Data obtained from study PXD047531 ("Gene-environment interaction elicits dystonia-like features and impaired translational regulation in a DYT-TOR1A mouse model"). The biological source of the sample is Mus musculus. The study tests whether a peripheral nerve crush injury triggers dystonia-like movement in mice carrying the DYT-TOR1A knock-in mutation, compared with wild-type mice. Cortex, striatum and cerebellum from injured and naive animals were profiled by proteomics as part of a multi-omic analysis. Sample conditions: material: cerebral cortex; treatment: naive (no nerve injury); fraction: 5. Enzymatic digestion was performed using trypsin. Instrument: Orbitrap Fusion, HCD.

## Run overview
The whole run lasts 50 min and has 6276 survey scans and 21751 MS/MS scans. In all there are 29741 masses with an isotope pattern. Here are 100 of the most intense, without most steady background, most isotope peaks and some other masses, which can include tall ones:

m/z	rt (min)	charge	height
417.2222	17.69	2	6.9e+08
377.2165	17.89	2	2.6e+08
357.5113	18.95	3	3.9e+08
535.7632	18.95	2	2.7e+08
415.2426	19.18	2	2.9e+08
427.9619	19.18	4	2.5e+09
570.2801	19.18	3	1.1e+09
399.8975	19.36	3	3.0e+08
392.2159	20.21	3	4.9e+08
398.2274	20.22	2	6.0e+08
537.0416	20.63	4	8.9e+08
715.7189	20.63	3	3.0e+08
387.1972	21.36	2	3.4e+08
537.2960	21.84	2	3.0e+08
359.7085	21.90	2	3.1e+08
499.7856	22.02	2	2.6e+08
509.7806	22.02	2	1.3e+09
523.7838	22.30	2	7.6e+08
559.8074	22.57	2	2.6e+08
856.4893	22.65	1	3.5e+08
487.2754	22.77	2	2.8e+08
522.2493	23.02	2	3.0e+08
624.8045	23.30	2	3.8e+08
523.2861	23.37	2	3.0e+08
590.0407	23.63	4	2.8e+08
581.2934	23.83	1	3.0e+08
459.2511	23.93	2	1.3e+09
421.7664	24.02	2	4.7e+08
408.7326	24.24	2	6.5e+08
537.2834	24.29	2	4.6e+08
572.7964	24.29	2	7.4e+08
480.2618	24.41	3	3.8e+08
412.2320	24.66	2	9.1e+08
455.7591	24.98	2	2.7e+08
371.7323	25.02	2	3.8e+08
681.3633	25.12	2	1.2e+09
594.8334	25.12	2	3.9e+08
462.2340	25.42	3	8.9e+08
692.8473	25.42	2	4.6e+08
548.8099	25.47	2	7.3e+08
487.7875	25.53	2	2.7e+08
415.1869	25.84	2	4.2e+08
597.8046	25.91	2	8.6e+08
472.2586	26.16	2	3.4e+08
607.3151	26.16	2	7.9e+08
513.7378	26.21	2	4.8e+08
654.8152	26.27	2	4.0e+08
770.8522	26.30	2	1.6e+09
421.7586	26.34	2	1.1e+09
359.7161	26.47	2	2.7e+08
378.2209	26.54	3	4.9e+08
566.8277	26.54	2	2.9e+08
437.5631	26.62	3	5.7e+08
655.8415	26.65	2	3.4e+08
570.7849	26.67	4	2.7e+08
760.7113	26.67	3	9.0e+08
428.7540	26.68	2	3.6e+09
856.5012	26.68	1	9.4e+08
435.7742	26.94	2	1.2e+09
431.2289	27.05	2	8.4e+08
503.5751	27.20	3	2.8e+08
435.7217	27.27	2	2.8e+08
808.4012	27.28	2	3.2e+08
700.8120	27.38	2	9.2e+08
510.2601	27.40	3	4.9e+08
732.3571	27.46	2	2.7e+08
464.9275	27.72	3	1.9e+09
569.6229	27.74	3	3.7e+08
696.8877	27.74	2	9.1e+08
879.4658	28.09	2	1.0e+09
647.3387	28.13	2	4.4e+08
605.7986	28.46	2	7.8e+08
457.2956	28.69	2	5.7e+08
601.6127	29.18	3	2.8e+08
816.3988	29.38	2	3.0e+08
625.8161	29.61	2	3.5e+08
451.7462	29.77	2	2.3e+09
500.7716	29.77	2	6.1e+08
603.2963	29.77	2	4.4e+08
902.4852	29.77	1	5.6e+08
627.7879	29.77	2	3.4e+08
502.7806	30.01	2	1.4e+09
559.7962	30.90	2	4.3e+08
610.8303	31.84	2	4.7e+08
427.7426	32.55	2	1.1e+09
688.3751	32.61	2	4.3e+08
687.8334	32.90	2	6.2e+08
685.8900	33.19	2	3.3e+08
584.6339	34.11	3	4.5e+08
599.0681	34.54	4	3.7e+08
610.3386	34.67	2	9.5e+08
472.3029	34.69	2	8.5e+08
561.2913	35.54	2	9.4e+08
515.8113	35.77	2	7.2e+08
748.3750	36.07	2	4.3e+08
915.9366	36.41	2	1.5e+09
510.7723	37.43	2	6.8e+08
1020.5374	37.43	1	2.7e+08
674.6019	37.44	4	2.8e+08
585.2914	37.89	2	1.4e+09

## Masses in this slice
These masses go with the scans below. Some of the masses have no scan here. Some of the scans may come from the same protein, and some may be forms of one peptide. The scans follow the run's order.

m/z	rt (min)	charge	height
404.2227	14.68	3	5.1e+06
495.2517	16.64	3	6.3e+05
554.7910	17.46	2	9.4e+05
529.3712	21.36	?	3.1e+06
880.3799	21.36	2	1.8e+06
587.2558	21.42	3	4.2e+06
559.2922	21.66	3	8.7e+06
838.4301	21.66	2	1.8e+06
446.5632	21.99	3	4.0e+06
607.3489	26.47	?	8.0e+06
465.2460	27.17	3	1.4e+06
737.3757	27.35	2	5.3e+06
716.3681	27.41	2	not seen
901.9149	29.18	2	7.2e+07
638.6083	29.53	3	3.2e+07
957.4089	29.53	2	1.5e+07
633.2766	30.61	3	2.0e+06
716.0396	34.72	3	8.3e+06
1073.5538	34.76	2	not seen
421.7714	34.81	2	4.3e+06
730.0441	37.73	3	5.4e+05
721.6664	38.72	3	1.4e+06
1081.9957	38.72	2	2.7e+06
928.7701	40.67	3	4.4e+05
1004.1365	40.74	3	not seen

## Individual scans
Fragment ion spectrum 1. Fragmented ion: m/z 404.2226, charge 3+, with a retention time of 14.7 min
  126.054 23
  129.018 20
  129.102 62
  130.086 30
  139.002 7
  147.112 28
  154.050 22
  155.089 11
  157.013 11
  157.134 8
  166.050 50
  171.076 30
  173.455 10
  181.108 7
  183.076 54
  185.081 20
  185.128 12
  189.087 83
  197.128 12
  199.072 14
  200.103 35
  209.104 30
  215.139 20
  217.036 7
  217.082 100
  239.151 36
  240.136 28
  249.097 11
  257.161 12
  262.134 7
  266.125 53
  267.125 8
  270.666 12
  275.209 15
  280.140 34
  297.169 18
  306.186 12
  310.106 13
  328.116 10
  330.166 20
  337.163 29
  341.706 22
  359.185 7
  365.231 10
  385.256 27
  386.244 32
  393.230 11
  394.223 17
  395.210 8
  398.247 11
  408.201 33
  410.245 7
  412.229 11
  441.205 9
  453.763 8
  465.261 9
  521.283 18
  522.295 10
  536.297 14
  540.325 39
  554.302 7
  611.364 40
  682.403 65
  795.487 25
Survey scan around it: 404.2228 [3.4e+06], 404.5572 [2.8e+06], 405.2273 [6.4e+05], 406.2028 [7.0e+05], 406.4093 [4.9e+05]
Labelled peaks: 147.112 = y1; 275.209 = y2; 540.325 = y4; 270.666 = y4²⁺; 611.364 = y5; 306.186 = y5²⁺; 682.403 = y6; 341.706 = y6²⁺; 795.487 = y7; 398.247 = y7²⁺; 200.103 = b2; 129.102 = y1-H2O; 130.086 = y1-NH3; 385.256 = y3-H2O; 386.244 = y3-NH3; 453.763 = y8-H2O²⁺; 183.076 = b2-NH3; 280.140 = internal-AAH; 330.166 = internal-SEL; 337.163 = internal-AHQ; 394.223 = internal-HQK; 408.201 = internal-AAHQ; 465.261 = internal-AHQK
Proposed sequence: AQSELAAHQKK
Estimated probability: 0.99
Could also be: none
Protein: Proteasome subunit alpha type-1 (Psma1, Q9R1P4)

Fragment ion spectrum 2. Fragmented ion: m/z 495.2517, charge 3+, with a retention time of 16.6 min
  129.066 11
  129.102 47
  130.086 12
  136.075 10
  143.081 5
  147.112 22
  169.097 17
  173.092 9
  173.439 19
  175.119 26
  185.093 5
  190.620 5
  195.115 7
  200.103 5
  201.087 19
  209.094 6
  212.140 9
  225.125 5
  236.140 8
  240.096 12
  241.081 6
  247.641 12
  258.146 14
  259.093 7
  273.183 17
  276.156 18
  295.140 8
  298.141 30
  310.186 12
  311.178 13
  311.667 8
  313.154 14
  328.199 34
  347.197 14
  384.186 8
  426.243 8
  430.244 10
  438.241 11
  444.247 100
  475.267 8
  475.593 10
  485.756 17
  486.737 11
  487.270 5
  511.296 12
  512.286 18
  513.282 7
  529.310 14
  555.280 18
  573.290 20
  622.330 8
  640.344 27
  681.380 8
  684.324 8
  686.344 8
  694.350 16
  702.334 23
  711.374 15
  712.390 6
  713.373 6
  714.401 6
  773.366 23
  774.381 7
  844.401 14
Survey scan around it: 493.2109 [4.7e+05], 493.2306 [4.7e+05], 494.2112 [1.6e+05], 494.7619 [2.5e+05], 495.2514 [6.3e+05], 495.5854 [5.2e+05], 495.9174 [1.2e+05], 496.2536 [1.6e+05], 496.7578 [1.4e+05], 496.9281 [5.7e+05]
Labelled peaks: 147.112 = y1; 276.156 = y2; 347.197 = y3; 444.247 = y4; 573.290 = y5; 702.334 = y6; 773.366 = y7; 844.401 = y8; 486.737 = y9²⁺; 328.199 = b3; 512.286 = b5; 640.344 = b6; 711.374 = b7; 129.102 = y1-H2O; 130.086 = y1-NH3; 258.146 = y2-H2O; 555.280 = y5-H2O; 684.324 = y6-H2O; 310.186 = b3-H2O; 247.641 = b5-H2O²⁺; 622.330 = b6-H2O; 311.667 = b6-H2O²⁺; 694.350 = b7-NH3; 143.081 = internal-AA; 169.097 = internal-PA; 173.092 = internal-AE-CO; 185.093 = internal-PS; 200.103 = internal-AQ; 201.087 = internal-AE; 241.081 = internal-EE-H2O; 259.093 = internal-EE; 295.140 = internal-QPS-H2O; 298.141 = internal-EPA; 313.154 = internal-QPS; 384.186 = internal-AQPS
Proposed sequence: KAQPSQAAEEPAEK
Estimated probability: 0.99
Could also be: none
Protein: Proteasome subunit alpha type-1 (Psma1, Q9R1P4)

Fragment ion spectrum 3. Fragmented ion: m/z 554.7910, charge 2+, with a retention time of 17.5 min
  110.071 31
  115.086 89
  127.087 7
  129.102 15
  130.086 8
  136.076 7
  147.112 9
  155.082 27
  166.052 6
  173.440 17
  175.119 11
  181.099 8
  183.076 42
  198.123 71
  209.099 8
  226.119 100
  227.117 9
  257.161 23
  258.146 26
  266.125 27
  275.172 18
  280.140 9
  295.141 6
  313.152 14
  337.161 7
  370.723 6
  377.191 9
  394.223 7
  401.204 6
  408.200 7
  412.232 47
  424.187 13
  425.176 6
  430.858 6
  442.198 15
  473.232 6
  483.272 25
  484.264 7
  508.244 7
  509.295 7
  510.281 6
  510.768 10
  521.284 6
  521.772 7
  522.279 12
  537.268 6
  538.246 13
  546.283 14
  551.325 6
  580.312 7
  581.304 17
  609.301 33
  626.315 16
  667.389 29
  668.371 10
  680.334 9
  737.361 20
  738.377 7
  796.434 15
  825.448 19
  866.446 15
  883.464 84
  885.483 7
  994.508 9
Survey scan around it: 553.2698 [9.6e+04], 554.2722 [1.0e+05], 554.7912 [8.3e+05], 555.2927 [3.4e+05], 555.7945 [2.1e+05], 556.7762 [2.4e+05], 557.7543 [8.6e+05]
Labelled peaks: 147.112 = y1; 275.172 = y2; 412.232 = y3; 483.272 = y4; 667.389 = y6; 796.434 = y7; 883.464 = y8; 226.119 = b2; 313.152 = b3; 442.198 = b4; 626.315 = b6; 129.102 = y1-H2O; 130.086 = y1-NH3; 257.161 = y2-H2O; 258.146 = y2-NH3; 394.223 = y3-H2O; 866.446 = y8-NH3; 994.508 = y9-NH3; 295.141 = b3-H2O; 424.187 = b4-H2O; 537.268 = b5-H2O; 538.246 = b5-NH3; 680.334 = b7-NH3; 198.123 = a2; 546.283 = parent-NH3²⁺; 266.125 = internal-HQ; 280.140 = internal-AAH; 337.161 = internal-AHQ; 401.204 = internal-SELA; 408.200 = internal-AAHQ; 110.071 = imm(H)
Proposed sequence: (+26.02)-AQSELAAHQK
Estimated probability: 0.90
Could also be: none
Protein: Proteasome subunit alpha type-1 (Psma1, Q9R1P4)

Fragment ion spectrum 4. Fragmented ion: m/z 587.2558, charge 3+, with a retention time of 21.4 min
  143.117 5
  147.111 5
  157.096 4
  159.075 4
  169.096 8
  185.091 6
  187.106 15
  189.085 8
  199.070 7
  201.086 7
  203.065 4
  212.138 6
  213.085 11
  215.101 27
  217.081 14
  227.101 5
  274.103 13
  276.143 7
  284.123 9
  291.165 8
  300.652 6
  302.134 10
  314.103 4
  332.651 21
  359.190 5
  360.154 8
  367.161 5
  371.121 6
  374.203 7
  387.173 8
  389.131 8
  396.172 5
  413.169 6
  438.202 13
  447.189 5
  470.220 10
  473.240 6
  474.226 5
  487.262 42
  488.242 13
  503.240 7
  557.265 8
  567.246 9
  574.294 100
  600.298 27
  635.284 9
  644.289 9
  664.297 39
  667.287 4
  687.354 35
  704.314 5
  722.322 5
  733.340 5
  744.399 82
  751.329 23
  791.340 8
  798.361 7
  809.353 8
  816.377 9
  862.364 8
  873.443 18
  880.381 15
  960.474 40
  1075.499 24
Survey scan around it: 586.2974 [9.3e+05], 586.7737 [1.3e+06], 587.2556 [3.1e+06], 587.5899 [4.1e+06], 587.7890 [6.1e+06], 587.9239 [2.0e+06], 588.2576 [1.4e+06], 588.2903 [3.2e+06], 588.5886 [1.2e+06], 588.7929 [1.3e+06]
Labelled peaks: 147.111 = y1; 291.165 = y3; 438.202 = y4; 567.246 = y5; 284.123 = y5²⁺; 664.297 = y6; 332.651 = y6²⁺; 751.329 = y7; 635.284 = b5; 722.322 = b6; 809.353 = b7; 880.381 = b8; 187.106 = y2-NH3; 374.203 = y4-CH4SO; 600.298 = y6-CH4SO; 300.652 = y6-CH4SO²⁺; 367.161 = y7-H2O²⁺; 816.377 = y8-CH4SO; 798.361 = y15-NH3²⁺; 212.138 = b2-CH4SO; 704.314 = b6-H2O; 791.340 = b7-H2O; 396.172 = b7-H2O²⁺; 862.364 = b8-H2O; 360.154 = internal-PDF; 447.189 = internal-PDFS
Proposed sequence: M(+15.99)KPDFSSAESPEM(+15.99)SGK
Estimated probability: 0.99
Could also be: none
Protein: Dehydrogenase/reductase SDR family member 1 (Dhrs1, Q99L04)

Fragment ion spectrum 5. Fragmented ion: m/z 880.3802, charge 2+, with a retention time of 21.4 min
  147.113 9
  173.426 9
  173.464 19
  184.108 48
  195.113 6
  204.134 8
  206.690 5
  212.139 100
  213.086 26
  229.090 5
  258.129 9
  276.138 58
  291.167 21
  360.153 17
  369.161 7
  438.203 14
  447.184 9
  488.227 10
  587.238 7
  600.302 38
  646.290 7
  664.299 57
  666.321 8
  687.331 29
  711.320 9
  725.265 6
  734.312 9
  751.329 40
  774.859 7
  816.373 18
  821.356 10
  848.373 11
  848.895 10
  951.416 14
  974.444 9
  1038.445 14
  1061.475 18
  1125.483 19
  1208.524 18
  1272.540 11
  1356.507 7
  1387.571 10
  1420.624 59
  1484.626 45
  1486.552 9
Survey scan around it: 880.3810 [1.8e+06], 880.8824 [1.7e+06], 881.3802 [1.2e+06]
The same neutral mass as scan 4, in a different charge state and at about the same time. Recurring here: scan 4's y1, y3, y4, y6 and y7.
Labelled peaks: 147.113 = y1; 204.134 = y2; 291.167 = y3; 438.203 = y4; 664.299 = y6; 751.329 = y7; 951.416 = y9; 1038.445 = y10; 1125.483 = y11; 1272.540 = y12; 1387.571 = y13; 1484.626 = y14; 276.138 = b2; 600.302 = y6-CH4SO; 646.290 = y6-H2O; 687.331 = y7-CH4SO; 816.373 = y8-CH4SO; 974.444 = y10-CH4SO; 1061.475 = y11-CH4SO; 1420.624 = y14-CH4SO; 212.139 = b2-CH4SO; 258.129 = b2-H2O; 360.153 = internal-PDF
Proposed sequence: M(+15.99)KPDFSSAESPEM(+15.99)SGK
Estimated probability: 0.99
Could also be: none
Protein: Dehydrogenase/reductase SDR family member 1 (Dhrs1, Q99L04)

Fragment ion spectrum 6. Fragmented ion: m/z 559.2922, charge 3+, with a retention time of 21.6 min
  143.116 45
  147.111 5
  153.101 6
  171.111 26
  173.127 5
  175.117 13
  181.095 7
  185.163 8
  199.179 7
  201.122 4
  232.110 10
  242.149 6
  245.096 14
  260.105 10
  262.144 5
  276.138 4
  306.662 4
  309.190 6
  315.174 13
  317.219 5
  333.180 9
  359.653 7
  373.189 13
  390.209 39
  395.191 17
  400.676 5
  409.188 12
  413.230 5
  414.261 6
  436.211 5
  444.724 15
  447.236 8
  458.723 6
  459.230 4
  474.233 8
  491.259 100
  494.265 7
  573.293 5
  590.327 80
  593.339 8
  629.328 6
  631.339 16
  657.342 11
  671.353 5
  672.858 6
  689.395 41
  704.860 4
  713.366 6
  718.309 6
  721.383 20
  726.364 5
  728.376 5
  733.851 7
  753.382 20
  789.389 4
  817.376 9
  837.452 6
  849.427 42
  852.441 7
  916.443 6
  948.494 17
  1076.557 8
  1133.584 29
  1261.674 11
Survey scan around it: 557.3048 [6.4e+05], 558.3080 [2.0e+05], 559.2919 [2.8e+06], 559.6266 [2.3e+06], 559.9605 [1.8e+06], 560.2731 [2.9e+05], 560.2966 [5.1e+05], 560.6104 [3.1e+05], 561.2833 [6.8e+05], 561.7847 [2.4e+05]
Labelled peaks: 175.117 = y1; 390.209 = y4; 491.259 = y5; 590.327 = y6; 689.395 = y7; 849.427 = y8; 948.494 = y9; 1076.557 = y10; 1133.584 = y11; 1261.674 = y12; 631.339 = y12²⁺; 704.860 = y13²⁺; 753.382 = y14²⁺; 171.111 = b2; 728.376 = b7; 474.233 = y5-NH3; 672.858 = y13-CH4SO²⁺; 721.383 = y14-CH4SO²⁺; 153.101 = b2-H2O; 143.116 = a2; 201.122 = internal-VT; 232.110 = internal-VC(+57.02)-CO; 245.096 = internal-PM(+15.99); 260.105 = internal-VC(+57.02); 276.138 = internal-M(+15.99)K; 373.189 = internal-PM(+15.99)K; 657.342 = internal-PM(+15.99)KGQV
Proposed sequence: VAPM(+15.99)KGQVC(+57.02)VVTGASR
Estimated probability: 0.99
Could also be: none
Protein: Dehydrogenase/reductase SDR family member 1 (Dhrs1, Q99L04)

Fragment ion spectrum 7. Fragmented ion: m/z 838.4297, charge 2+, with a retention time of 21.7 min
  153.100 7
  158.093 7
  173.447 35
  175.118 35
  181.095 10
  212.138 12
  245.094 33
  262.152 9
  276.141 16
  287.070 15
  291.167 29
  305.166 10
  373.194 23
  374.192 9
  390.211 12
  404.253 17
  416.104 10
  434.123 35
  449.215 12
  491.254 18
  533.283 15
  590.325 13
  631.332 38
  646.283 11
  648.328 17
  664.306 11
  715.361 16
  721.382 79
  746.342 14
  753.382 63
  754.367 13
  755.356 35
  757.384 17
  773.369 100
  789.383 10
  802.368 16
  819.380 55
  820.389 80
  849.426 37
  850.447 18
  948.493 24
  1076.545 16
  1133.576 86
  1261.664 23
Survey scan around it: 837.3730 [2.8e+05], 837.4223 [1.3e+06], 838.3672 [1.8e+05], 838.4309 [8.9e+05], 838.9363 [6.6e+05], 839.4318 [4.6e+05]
Same neutral mass as scan 6, in a different charge state and at about the same time. The peaks in common include scan 6's y6, y8, y9, y10, y11, y12, y12²⁺ and y14²⁺.
Labelled peaks: 175.118 = y1; 262.152 = y2; 390.211 = y4; 491.254 = y5; 590.325 = y6; 849.426 = y8; 948.493 = y9; 1076.545 = y10; 1133.576 = y11; 1261.664 = y12; 631.332 = y12²⁺; 753.382 = y14²⁺; 158.093 = y1-NH3; 721.382 = y14-CH4SO²⁺; 153.100 = b2-H2O
Proposed sequence: VAPM(+15.99)KGQVC(+57.02)VVTGASR
Estimated probability: 0.85
Could also be: none
Protein: Dehydrogenase/reductase SDR family member 1 (Dhrs1, Q99L04)

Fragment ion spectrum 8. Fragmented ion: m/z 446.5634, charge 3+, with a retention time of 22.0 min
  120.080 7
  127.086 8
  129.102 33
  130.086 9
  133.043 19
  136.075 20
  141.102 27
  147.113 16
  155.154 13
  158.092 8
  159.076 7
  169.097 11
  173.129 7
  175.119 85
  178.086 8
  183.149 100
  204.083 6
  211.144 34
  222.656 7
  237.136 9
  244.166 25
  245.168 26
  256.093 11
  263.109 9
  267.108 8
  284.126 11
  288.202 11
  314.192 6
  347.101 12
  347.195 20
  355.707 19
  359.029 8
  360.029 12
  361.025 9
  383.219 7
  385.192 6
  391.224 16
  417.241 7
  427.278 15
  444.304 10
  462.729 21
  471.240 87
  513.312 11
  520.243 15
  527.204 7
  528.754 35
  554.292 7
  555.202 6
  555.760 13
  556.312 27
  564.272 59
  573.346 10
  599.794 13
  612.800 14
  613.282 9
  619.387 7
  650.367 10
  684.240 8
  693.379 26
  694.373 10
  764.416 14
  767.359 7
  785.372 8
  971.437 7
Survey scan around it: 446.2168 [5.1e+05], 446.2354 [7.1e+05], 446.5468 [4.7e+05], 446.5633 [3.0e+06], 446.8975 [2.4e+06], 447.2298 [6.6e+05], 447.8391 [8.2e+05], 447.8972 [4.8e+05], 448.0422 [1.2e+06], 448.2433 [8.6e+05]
Labelled peaks: 175.119 = y1; 444.304 = y3; 222.656 = y3²⁺; 573.346 = y4; 355.707 = y5²⁺; 391.224 = y6²⁺; 471.240 = y7²⁺; 528.754 = y8²⁺; 564.272 = y9²⁺; 599.794 = y10²⁺; 211.144 = b2; 158.092 = y1-NH3; 314.192 = y2-NH3; 427.278 = y3-NH3; 693.379 = y5-NH3; 347.195 = y5-NH3²⁺; 764.416 = y6-NH3; 462.729 = y7-NH3²⁺; 520.243 = y8-NH3²⁺; 555.760 = y9-NH3²⁺; 183.149 = a2; 267.108 = internal-HE; 347.101 = internal-ADC(+57.02); 133.043 = imm(C(cam))
Proposed sequence: (+26.02)-LAADC(+57.02)AHELRR
Estimated probability: 0.90
Could also be: none
Protein: Dehydrogenase/reductase SDR family member 1 (Dhrs1, Q99L04)

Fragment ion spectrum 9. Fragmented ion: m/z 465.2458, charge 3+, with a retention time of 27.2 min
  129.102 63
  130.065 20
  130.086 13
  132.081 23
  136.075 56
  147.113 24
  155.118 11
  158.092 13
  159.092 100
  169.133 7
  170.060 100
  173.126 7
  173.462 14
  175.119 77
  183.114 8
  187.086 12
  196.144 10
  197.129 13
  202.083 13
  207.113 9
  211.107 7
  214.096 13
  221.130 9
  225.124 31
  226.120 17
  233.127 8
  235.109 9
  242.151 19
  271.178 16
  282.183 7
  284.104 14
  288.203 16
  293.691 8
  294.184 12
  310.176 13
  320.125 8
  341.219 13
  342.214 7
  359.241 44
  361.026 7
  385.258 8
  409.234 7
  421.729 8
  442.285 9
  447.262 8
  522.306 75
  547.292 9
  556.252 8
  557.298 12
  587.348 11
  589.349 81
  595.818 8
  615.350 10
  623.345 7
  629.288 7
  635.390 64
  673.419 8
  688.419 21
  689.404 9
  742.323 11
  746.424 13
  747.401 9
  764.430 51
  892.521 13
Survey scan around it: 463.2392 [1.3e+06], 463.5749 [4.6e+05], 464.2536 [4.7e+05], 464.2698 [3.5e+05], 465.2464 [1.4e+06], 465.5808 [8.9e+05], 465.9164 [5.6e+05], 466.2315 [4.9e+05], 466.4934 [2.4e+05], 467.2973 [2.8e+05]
Labelled peaks: 175.119 = y1; 288.203 = y2; 359.241 = y3; 522.306 = y4; 635.390 = y5; 764.430 = y6; 892.521 = y7; 158.092 = y1-NH3; 271.178 = y2-NH3; 342.214 = y3-NH3; 746.424 = y6-H2O; 747.401 = y6-NH3; 595.818 = y10-NH3²⁺; 284.104 = b2-NH3; 742.323 = b6-NH3; 202.083 = internal-NS; 207.113 = internal-YA-CO; 235.109 = internal-YA; 136.075 = imm(Y); 159.092 = imm(W)
Proposed sequence: WNSNKELYALR
Estimated probability: 0.99
Could also be: none
Protein: Proteasome inhibitor PI31 subunit (Psmf1, Q8BHL8)

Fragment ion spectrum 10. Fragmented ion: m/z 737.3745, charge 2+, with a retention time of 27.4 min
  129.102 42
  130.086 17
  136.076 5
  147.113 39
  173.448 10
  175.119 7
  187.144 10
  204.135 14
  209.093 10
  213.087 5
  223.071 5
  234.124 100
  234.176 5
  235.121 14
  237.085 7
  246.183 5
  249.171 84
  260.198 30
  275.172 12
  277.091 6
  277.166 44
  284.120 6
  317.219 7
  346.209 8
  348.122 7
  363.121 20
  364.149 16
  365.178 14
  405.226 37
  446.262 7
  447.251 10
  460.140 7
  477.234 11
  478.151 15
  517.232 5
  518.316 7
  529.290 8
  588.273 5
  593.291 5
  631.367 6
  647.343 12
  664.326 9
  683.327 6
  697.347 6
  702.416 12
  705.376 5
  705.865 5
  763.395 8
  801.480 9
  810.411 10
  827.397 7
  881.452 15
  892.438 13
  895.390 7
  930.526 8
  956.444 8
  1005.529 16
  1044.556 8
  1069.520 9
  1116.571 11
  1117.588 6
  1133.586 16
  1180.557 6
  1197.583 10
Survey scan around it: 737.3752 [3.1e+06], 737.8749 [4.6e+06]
Labelled peaks: 147.113 = y1; 246.183 = y2; 317.219 = y3; 446.262 = y4; 593.291 = y5; 664.326 = y6; 827.397 = y7; 956.444 = y8; 1069.520 = y9; 1197.583 = y10; 277.166 = b2; 405.226 = b3; 518.316 = b4; 647.343 = b5; 810.411 = b6; 881.452 = b7; 129.102 = y1-H2O; 130.086 = y1-NH3; 763.395 = y7-CH4SO; 892.438 = y8-CH4SO; 1005.529 = y9-CH4SO; 1133.586 = y10-CH4SO; 1180.557 = y10-NH3; 249.171 = a2; 705.376 = parent-CH4SO²⁺; 348.122 = internal-AM(+15.99)E; 364.149 = internal-EYA; 477.234 = internal-IEYA; 136.076 = imm(Y)
Proposed sequence: (+26.02)-IHQIEYAM(+15.99)EAVK
Estimated probability: 0.85
Could also be: none
Protein: Proteasome subunit alpha type-1 (Psma1, Q9R1P4)

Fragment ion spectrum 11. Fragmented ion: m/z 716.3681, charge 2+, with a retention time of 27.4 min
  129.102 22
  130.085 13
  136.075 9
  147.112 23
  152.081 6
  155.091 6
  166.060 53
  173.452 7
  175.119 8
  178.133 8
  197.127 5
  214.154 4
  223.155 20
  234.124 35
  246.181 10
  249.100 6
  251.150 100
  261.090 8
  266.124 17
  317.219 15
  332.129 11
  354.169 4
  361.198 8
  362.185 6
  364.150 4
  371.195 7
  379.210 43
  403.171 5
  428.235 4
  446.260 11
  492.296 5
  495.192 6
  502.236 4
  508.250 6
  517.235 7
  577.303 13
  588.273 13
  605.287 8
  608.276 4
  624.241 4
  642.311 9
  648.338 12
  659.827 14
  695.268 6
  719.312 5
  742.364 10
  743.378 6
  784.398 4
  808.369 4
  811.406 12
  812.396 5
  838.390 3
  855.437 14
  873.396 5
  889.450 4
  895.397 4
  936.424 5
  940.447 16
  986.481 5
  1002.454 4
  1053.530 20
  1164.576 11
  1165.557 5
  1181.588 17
Compared with scan 10, the neutral mass is about 42.01 Da lighter. Shared peaks include that scan's y1, y2, y3 and y4.
Labelled peaks: 147.112 = y1; 246.181 = y2; 317.219 = y3; 446.260 = y4; 577.303 = y5; 648.338 = y6; 811.406 = y7; 940.447 = y8; 1053.530 = y9; 1181.588 = y10; 659.827 = y11²⁺; 251.150 = b2; 379.210 = b3; 492.296 = b4; 784.398 = b6; 855.437 = b7; 986.481 = b8; 129.102 = y1-H2O; 130.085 = y1-NH3; 1164.576 = y10-NH3; 361.198 = b3-H2O; 362.185 = b3-NH3; 223.155 = a2; 261.090 = internal-ME; 266.124 = internal-HQ; 332.129 = internal-AME; 364.150 = internal-EYA; 371.195 = internal-QIE; 495.192 = internal-EYAM; 508.250 = internal-HQIE; 136.075 = imm(Y)
Proposed sequence: IHQIEYAMEAVK
Estimated probability: 0.99
Could also be: none
Protein: Proteasome subunit alpha type-1 (Psma1, Q9R1P4)

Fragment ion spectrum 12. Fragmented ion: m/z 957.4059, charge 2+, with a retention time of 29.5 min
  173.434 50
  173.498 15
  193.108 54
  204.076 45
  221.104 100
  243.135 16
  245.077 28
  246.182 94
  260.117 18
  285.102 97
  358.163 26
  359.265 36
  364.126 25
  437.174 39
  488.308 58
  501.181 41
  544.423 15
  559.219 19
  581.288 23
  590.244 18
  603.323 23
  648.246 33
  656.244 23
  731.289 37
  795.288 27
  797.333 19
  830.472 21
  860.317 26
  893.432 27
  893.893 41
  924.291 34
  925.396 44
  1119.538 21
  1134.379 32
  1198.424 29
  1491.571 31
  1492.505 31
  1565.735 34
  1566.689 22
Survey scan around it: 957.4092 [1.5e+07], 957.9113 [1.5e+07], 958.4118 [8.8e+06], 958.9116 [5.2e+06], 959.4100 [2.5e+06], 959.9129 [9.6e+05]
Labelled peaks: 246.182 = y2; 359.265 = y3; 488.308 = y4; 830.472 = y7; 1119.538 = y9; 285.102 = b2; 501.181 = b4; 648.246 = b5; 795.288 = b6; 656.244 = b10²⁺; 221.104 = b2-CH4SO; 358.163 = internal-LDE
Proposed sequence: HM(+15.99)SEFM(+15.99)EC(+57.02)NLDELVK
Estimated probability: 0.99
Could also be: none
Protein: Proteasome subunit alpha type-1 (Psma1, Q9R1P4)

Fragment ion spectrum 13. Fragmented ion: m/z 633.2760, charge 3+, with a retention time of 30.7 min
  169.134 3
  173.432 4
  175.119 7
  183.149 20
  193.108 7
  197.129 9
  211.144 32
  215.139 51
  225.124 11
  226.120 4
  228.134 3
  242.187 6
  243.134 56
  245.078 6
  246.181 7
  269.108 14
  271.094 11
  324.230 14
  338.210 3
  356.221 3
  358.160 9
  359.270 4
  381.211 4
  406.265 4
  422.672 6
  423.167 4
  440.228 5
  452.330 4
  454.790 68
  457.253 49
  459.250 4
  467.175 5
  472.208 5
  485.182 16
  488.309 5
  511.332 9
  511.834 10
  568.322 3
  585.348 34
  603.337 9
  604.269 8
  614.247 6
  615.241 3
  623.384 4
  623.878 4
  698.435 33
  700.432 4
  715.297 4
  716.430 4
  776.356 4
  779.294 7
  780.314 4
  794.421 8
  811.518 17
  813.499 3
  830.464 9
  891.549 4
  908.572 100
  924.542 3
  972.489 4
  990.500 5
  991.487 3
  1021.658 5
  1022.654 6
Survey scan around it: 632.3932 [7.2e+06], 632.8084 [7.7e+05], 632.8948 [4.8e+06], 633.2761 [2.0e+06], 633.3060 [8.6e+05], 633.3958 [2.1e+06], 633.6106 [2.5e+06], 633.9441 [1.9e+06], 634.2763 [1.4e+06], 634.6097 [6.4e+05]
Compared with scan 12, the neutral mass is about 15.99 Da lighter. The peaks in common include that scan's y2, y3, y4 and y7. Moved by the same mass: scan 12's b2 to 269.108, b4 to 485.182, b6 to 779.294.
Labelled peaks: 246.181 = y2; 359.270 = y3; 488.309 = y4; 603.337 = y5; 716.430 = y6; 830.464 = y7; 990.500 = y8; 269.108 = b2; 485.182 = b4; 779.294 = b6; 972.489 = y8-H2O; 467.175 = b4-H2O; 614.247 = b5-H2O
Proposed sequence: HMSEFM(+15.99)EC(+57.02)NLDELVK
Estimated probability: 0.90
Could also be: none
Protein: Proteasome subunit alpha type-1 (Psma1, Q9R1P4)
Apparently also in the isolation window: ELLPLIKPQGR, charge 2, m/z 632.39; its peaks: 175.119 = y1; 243.134 = b2; 356.221 = b3; 457.253 = y4; 585.348 = y5; 698.435 = y6; 811.518 = y7; 908.572 = y8; 1021.658 = y9

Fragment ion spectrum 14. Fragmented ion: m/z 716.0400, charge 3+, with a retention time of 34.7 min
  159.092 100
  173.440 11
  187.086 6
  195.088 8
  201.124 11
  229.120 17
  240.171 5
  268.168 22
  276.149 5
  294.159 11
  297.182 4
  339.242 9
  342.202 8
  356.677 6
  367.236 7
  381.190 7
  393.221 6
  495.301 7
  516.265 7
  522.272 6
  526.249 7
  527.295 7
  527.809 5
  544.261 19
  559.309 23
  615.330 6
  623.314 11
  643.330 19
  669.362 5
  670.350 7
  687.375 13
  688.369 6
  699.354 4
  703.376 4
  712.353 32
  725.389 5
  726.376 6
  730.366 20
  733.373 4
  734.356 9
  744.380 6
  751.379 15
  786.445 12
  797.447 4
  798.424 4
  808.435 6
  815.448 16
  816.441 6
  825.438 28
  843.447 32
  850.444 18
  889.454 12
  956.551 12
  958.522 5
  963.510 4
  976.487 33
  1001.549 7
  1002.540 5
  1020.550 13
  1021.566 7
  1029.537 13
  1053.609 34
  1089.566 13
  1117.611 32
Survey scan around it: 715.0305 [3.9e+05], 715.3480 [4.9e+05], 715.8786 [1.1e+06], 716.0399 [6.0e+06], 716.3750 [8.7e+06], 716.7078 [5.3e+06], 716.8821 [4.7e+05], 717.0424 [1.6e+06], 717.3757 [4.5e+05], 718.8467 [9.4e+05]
Labelled peaks: 393.221 = y3; 522.272 = y4; 623.314 = y5; 751.379 = y6; 850.444 = y7; 963.510 = y8; 1020.550 = y9; 1117.611 = y10; 559.309 = y10²⁺; 195.088 = b2; 294.159 = b3; 381.190 = b4; 544.261 = b5; 643.330 = b6; 730.366 = b7; 843.447 = b8; 1029.537 = b9; 687.375 = y6-CH4SO; 733.373 = y6-H2O; 734.356 = y6-NH3; 786.445 = y7-CH4SO; 956.551 = y9-CH4SO; 1002.540 = y9-H2O; 1053.609 = y10-CH4SO; 276.149 = b3-H2O; 526.249 = b5-H2O; 712.353 = b7-H2O; 356.677 = b7-H2O²⁺; 825.438 = b8-H2O; 516.265 = a5; 615.330 = a6; 815.448 = a8; 201.124 = internal-SL; 268.168 = internal-PGL; 367.236 = internal-PGLV; 495.301 = internal-PGLVQ; 159.092 = imm(W)
Proposed sequence: HGVSYVSLWPGLVQTEM(+15.99)VK
Estimated probability: 0.99
Could also be: none
Protein: Dehydrogenase/reductase SDR family member 1 (Dhrs1, Q99L04)

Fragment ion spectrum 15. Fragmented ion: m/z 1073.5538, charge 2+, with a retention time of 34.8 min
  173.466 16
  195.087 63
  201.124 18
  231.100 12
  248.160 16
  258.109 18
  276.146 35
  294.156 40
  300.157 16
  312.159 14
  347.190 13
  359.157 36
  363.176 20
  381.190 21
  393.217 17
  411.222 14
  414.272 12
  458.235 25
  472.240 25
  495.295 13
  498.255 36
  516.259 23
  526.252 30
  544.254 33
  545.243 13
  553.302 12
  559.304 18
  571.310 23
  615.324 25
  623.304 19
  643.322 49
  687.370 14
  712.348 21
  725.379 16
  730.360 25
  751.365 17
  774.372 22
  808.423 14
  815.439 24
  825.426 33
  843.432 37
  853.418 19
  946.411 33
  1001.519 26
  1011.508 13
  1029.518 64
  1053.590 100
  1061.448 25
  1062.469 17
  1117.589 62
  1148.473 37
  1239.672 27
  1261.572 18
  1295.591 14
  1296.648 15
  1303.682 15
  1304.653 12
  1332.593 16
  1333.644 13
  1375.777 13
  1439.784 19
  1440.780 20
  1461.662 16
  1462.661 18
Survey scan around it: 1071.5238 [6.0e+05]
Same neutral mass as scan 14, in a different charge state and at about the same time. The peaks in common include that scan's b7, b8, b9, y3, y5, y6, y10 and y10²⁺.
Labelled peaks: 393.217 = y3; 623.304 = y5; 751.365 = y6; 1117.589 = y10; 559.304 = y10²⁺; 1303.682 = y11; 195.087 = b2; 294.156 = b3; 381.190 = b4; 544.254 = b5; 643.322 = b6; 730.360 = b7; 843.432 = b8; 1029.518 = b9; 1296.648 = b12; 687.370 = y6-CH4SO; 1053.590 = y10-CH4SO; 1239.672 = y11-CH4SO; 1439.784 = y13-CH4SO; 276.146 = b3-H2O; 363.176 = b4-H2O; 712.348 = b7-H2O; 825.426 = b8-H2O; 1011.508 = b9-H2O; 516.259 = a5; 615.324 = a6; 815.439 = a8; 1001.519 = a9; 359.157 = internal-QTE; 495.295 = internal-PGLVQ; 1440.780 = y13-CH4SO isotope
Proposed sequence: HGVSYVSLWPGLVQTEM(+15.99)VK
Estimated probability: 0.99
Could also be: none
Protein: Dehydrogenase/reductase SDR family member 1 (Dhrs1, Q99L04)

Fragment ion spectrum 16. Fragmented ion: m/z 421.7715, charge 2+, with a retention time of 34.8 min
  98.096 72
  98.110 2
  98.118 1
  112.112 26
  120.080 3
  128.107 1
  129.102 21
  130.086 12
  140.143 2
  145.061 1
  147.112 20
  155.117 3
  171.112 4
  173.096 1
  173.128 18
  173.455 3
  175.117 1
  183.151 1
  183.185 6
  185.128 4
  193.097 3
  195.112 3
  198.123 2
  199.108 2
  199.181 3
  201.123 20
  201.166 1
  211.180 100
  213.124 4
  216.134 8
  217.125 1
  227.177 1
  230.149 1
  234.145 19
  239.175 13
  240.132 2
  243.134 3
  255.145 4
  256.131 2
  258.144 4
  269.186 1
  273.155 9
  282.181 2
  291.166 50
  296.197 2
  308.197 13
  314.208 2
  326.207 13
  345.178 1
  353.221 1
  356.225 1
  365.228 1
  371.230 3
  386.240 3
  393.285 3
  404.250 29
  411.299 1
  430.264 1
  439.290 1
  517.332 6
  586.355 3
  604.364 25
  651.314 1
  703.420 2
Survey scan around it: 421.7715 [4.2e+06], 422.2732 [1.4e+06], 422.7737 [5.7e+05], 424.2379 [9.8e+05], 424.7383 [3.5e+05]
Labelled peaks: 147.112 = y1; 234.145 = y2; 291.166 = y3; 404.250 = y4; 517.332 = y5; 604.364 = y6; 239.175 = b2; 326.207 = b3; 439.290 = b4; 129.102 = y1-H2O; 130.086 = y1-NH3; 216.134 = y2-H2O; 273.155 = y3-H2O; 386.240 = y4-H2O; 586.355 = y6-H2O; 308.197 = b3-H2O; 112.112 = a1; 211.180 = a2; 411.299 = a4; 145.061 = internal-GS; 171.112 = internal-IG; 173.128 = internal-SL-CO; 199.181 = internal-LI-CO; 201.123 = internal-SL; 227.177 = internal-LI; 240.132 = internal-IGS-H2O; 258.144 = internal-IGS; 296.197 = internal-SLI-H2O; 314.208 = internal-SLI; 371.230 = internal-SLIG
Proposed sequence: (+26.02)-LVSLIGSK
Estimated probability: 0.85
Could also be: none
Protein: Proteasome subunit alpha type-1 (Psma1, Q9R1P4)

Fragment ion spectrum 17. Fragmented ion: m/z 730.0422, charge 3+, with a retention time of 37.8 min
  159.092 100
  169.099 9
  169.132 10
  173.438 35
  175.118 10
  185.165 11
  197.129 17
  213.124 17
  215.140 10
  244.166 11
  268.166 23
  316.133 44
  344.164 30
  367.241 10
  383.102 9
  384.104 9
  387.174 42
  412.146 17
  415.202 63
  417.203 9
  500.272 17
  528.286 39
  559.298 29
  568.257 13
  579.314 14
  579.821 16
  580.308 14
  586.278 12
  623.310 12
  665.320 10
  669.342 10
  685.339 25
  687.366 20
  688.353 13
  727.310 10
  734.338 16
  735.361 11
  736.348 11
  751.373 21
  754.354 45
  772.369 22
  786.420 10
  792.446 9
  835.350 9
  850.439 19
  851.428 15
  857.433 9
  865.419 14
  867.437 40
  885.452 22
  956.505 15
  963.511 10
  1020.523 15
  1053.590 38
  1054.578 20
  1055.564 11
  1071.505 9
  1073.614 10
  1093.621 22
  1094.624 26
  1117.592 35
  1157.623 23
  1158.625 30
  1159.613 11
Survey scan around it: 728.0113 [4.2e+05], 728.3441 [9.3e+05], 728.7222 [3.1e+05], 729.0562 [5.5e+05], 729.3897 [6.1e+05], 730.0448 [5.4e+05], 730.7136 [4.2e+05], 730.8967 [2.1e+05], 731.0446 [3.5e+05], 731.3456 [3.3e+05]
Against scan 14, the neutral mass is about 42.01 Da heavier. The peaks in common include scan 14's y5, y6, y7, y8, y10 and y10²⁺. Shifted by that mass: that scan's b6 to 685.339, b7 to 772.369, b8 to 885.452.
Labelled peaks: 623.310 = y5; 751.373 = y6; 850.439 = y7; 963.511 = y8; 1020.523 = y9; 1117.592 = y10; 559.298 = y10²⁺; 685.339 = b6; 772.369 = b7; 885.452 = b8; 1071.505 = b9; 687.366 = y6-CH4SO; 734.338 = y6-NH3; 417.203 = y7-NH3²⁺; 568.257 = b5-H2O; 754.354 = b7-H2O; 867.437 = b8-H2O; 268.166 = internal-PGL; 159.092 = imm(W)
Proposed sequence: (+42.01)-HGVSYVSLWPGLVQTEM(+15.99)VK
Estimated probability: 0.80
Could also be: none
Protein: Dehydrogenase/reductase SDR family member 1 (Dhrs1, Q99L04), if the peptide is right

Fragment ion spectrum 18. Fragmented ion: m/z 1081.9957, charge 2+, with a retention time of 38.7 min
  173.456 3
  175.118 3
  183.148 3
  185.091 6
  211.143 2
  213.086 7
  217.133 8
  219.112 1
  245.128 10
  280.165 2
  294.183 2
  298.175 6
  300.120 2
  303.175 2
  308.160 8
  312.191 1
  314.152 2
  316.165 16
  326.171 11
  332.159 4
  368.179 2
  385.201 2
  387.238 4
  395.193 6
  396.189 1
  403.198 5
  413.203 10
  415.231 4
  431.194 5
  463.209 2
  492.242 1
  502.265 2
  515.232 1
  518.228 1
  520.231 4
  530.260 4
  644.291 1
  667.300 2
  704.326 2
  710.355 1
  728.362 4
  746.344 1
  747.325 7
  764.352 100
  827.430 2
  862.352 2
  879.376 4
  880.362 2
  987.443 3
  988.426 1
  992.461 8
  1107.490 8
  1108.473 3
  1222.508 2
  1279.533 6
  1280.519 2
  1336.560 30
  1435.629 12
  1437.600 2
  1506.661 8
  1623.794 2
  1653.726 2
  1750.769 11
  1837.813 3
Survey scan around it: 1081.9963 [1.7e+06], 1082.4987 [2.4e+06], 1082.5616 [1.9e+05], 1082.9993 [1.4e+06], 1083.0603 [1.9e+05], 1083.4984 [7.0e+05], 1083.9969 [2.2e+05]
Labelled peaks: 175.118 = y1; 303.175 = y2; 463.209 = y3; 520.231 = y4; 667.300 = y5; 764.352 = y6; 879.376 = y7; 992.461 = y8; 1107.490 = y9; 1222.508 = y10; 1279.533 = y11; 1336.560 = y12; 1435.629 = y13; 1506.661 = y14; 1653.726 = y15; 1750.769 = y16; 1837.813 = y17; 213.086 = b2; 326.171 = b3; 413.203 = b4; 728.362 = b7; 827.430 = b8; 747.325 = y6-NH3; 862.352 = y7-NH3; 308.160 = b3-H2O; 395.193 = b4-H2O; 492.242 = b5-H2O; 710.355 = b7-H2O; 185.091 = a2; 298.175 = a3; 183.148 = internal-PL-CO; 211.143 = internal-PL; 217.133 = internal-PF-CO; 219.112 = internal-FA; 245.128 = internal-PF; 314.152 = internal-SPF-H2O; 316.165 = internal-PFA; 332.159 = internal-SPF; 403.198 = internal-SPFA; 415.231 = internal-PFAV
Proposed sequence: DPLSPFAVGGDDLDPFGC(+57.02)QR
Estimated probability: 0.99
Could also be: none
Protein: Proteasome inhibitor PI31 subunit (Psmf1, Q8BHL8)

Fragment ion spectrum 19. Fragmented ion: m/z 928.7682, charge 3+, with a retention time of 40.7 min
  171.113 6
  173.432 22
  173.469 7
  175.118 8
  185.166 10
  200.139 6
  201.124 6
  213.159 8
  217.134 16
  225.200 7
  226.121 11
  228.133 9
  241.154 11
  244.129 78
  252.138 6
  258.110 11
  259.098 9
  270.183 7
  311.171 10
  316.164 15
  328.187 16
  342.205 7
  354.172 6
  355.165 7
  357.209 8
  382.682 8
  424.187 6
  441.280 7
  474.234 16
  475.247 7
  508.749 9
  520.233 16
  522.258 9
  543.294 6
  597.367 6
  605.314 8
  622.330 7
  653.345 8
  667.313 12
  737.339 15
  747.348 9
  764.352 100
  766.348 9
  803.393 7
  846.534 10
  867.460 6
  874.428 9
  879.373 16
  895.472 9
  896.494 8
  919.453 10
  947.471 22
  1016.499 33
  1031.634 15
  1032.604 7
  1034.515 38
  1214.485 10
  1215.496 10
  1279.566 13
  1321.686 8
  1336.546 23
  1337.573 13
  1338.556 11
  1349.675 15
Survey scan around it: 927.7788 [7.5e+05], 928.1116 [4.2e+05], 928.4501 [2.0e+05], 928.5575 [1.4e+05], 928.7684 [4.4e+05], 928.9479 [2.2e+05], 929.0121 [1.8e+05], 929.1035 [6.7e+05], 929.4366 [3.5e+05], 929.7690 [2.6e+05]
Relative to scan 18, this peptide measures about 621.31 Da heavier. Shared peaks include scan 18's y1, y4, y6, y7 and y12. Moved by the same mass: that scan's b3 to 947.471 (b8 here), b4 to 1034.515 (b9 here), b7 to 1349.675 (b12 here).
Labelled peaks: 175.118 = y1; 520.233 = y4; 764.352 = y6; 382.682 = y6²⁺; 879.373 = y7; 1336.546 = y12; 737.339 = b6; 947.471 = b8; 474.234 = b8²⁺; 1034.515 = b9; 1349.675 = b12; 1016.499 = b9-H2O; 508.749 = b9-H2O²⁺; 252.138 = a3; 228.133 = internal-AVG; 316.164 = internal-PFA
Proposed sequence: (-17.03)-QPAWRDPLSPFAVGGDDLDPFGC(+57.02)QR
Estimated probability: 0.90
Could also be: none
Protein: Proteasome inhibitor PI31 subunit (Psmf1, Q8BHL8)

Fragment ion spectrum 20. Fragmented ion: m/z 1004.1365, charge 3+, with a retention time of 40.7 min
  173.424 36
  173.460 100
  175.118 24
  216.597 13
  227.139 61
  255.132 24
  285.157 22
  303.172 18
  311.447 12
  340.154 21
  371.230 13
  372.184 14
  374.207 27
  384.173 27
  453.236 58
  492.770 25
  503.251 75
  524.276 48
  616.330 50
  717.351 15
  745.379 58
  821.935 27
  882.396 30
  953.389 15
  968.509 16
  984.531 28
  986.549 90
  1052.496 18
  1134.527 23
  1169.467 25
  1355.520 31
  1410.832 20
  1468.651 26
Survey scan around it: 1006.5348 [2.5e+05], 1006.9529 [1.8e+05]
Labelled peaks: 175.118 = y1; 303.172 = y2; 984.531 = y8; 492.770 = y8²⁺; 821.935 = y14²⁺; 255.132 = b2; 384.173 = b3; 745.379 = b6; 227.139 = a2
Proposed sequence: (+26.02)-DLEFTIYDDDDVSPFLDGLEERPQR
Estimated probability: 0.35
Could also be: none
Protein: Proteasome subunit alpha type-1 (Psma1, Q9R1P4), if the peptide is right

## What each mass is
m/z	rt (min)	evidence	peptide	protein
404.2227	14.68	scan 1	AQSELAAHQKK	Psma1
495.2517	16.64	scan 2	KAQPSQAAEEPAEK	Psma1
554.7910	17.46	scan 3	(+26.02)-AQSELAAHQK	Psma1
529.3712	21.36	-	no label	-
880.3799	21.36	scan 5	M(+15.99)KPDFSSAESPEM(+15.99)SGK	Dhrs1
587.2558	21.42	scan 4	M(+15.99)KPDFSSAESPEM(+15.99)SGK	Dhrs1
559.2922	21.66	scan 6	VAPM(+15.99)KGQVC(+57.02)VVTGASR	Dhrs1
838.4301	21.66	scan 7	VAPM(+15.99)KGQVC(+57.02)VVTGASR	Dhrs1
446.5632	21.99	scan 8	(+26.02)-LAADC(+57.02)AHELRR	Dhrs1
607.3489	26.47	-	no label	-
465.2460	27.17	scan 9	WNSNKELYALR	Psmf1
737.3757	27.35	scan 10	(+26.02)-IHQIEYAM(+15.99)EAVK	Psma1
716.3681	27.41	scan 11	IHQIEYAMEAVK	Psma1
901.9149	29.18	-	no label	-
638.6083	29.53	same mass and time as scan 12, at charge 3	HM(+15.99)SEFM(+15.99)EC(+57.02)NLDELVK	Psma1
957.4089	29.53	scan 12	HM(+15.99)SEFM(+15.99)EC(+57.02)NLDELVK	Psma1
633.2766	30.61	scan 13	HMSEFM(+15.99)EC(+57.02)NLDELVK	Psma1
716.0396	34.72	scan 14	HGVSYVSLWPGLVQTEM(+15.99)VK	Dhrs1
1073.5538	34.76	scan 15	HGVSYVSLWPGLVQTEM(+15.99)VK	Dhrs1
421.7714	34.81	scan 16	(+26.02)-LVSLIGSK	Psma1
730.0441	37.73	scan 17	(+42.01)-HGVSYVSLWPGLVQTEM(+15.99)VK (uncertain)	Dhrs1, if the peptide is right
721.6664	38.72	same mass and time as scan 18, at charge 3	DPLSPFAVGGDDLDPFGC(+57.02)QR	Psmf1
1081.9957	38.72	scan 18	DPLSPFAVGGDDLDPFGC(+57.02)QR	Psmf1
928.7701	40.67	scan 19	(-17.03)-QPAWRDPLSPFAVGGDDLDPFGC(+57.02)QR	Psmf1
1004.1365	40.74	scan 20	(+26.02)-DLEFTIYDDDDVSPFLDGLEERPQR (only a guess)	Psma1, if the peptide is right

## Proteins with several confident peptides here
- Scans 1, 2, 3, 10, 11, 12, 13 and 16: 6 peptides of Proteasome subunit alpha type-1 (Psma1, Q9R1P4). These scans cover residues 19-30, 52-62, 108-115, 175-189 and 243-256 of its 263 residues. Scan 20 may belong here too.
- Scans 4, 5, 6, 7, 8, 14 and 15: 4 peptides of Dehydrogenase/reductase SDR family member 1 (Dhrs1, Q99L04). These scans cover residues 2-17, 173-202 and 219-234 of its 313 residues. Scan 17 may belong here too.
- Scans 9, 18 and 19: 3 peptides of Proteasome inhibitor PI31 subunit (Psmf1, Q8BHL8). These scans cover residues 58-68 and 181-205 of its 271 residues.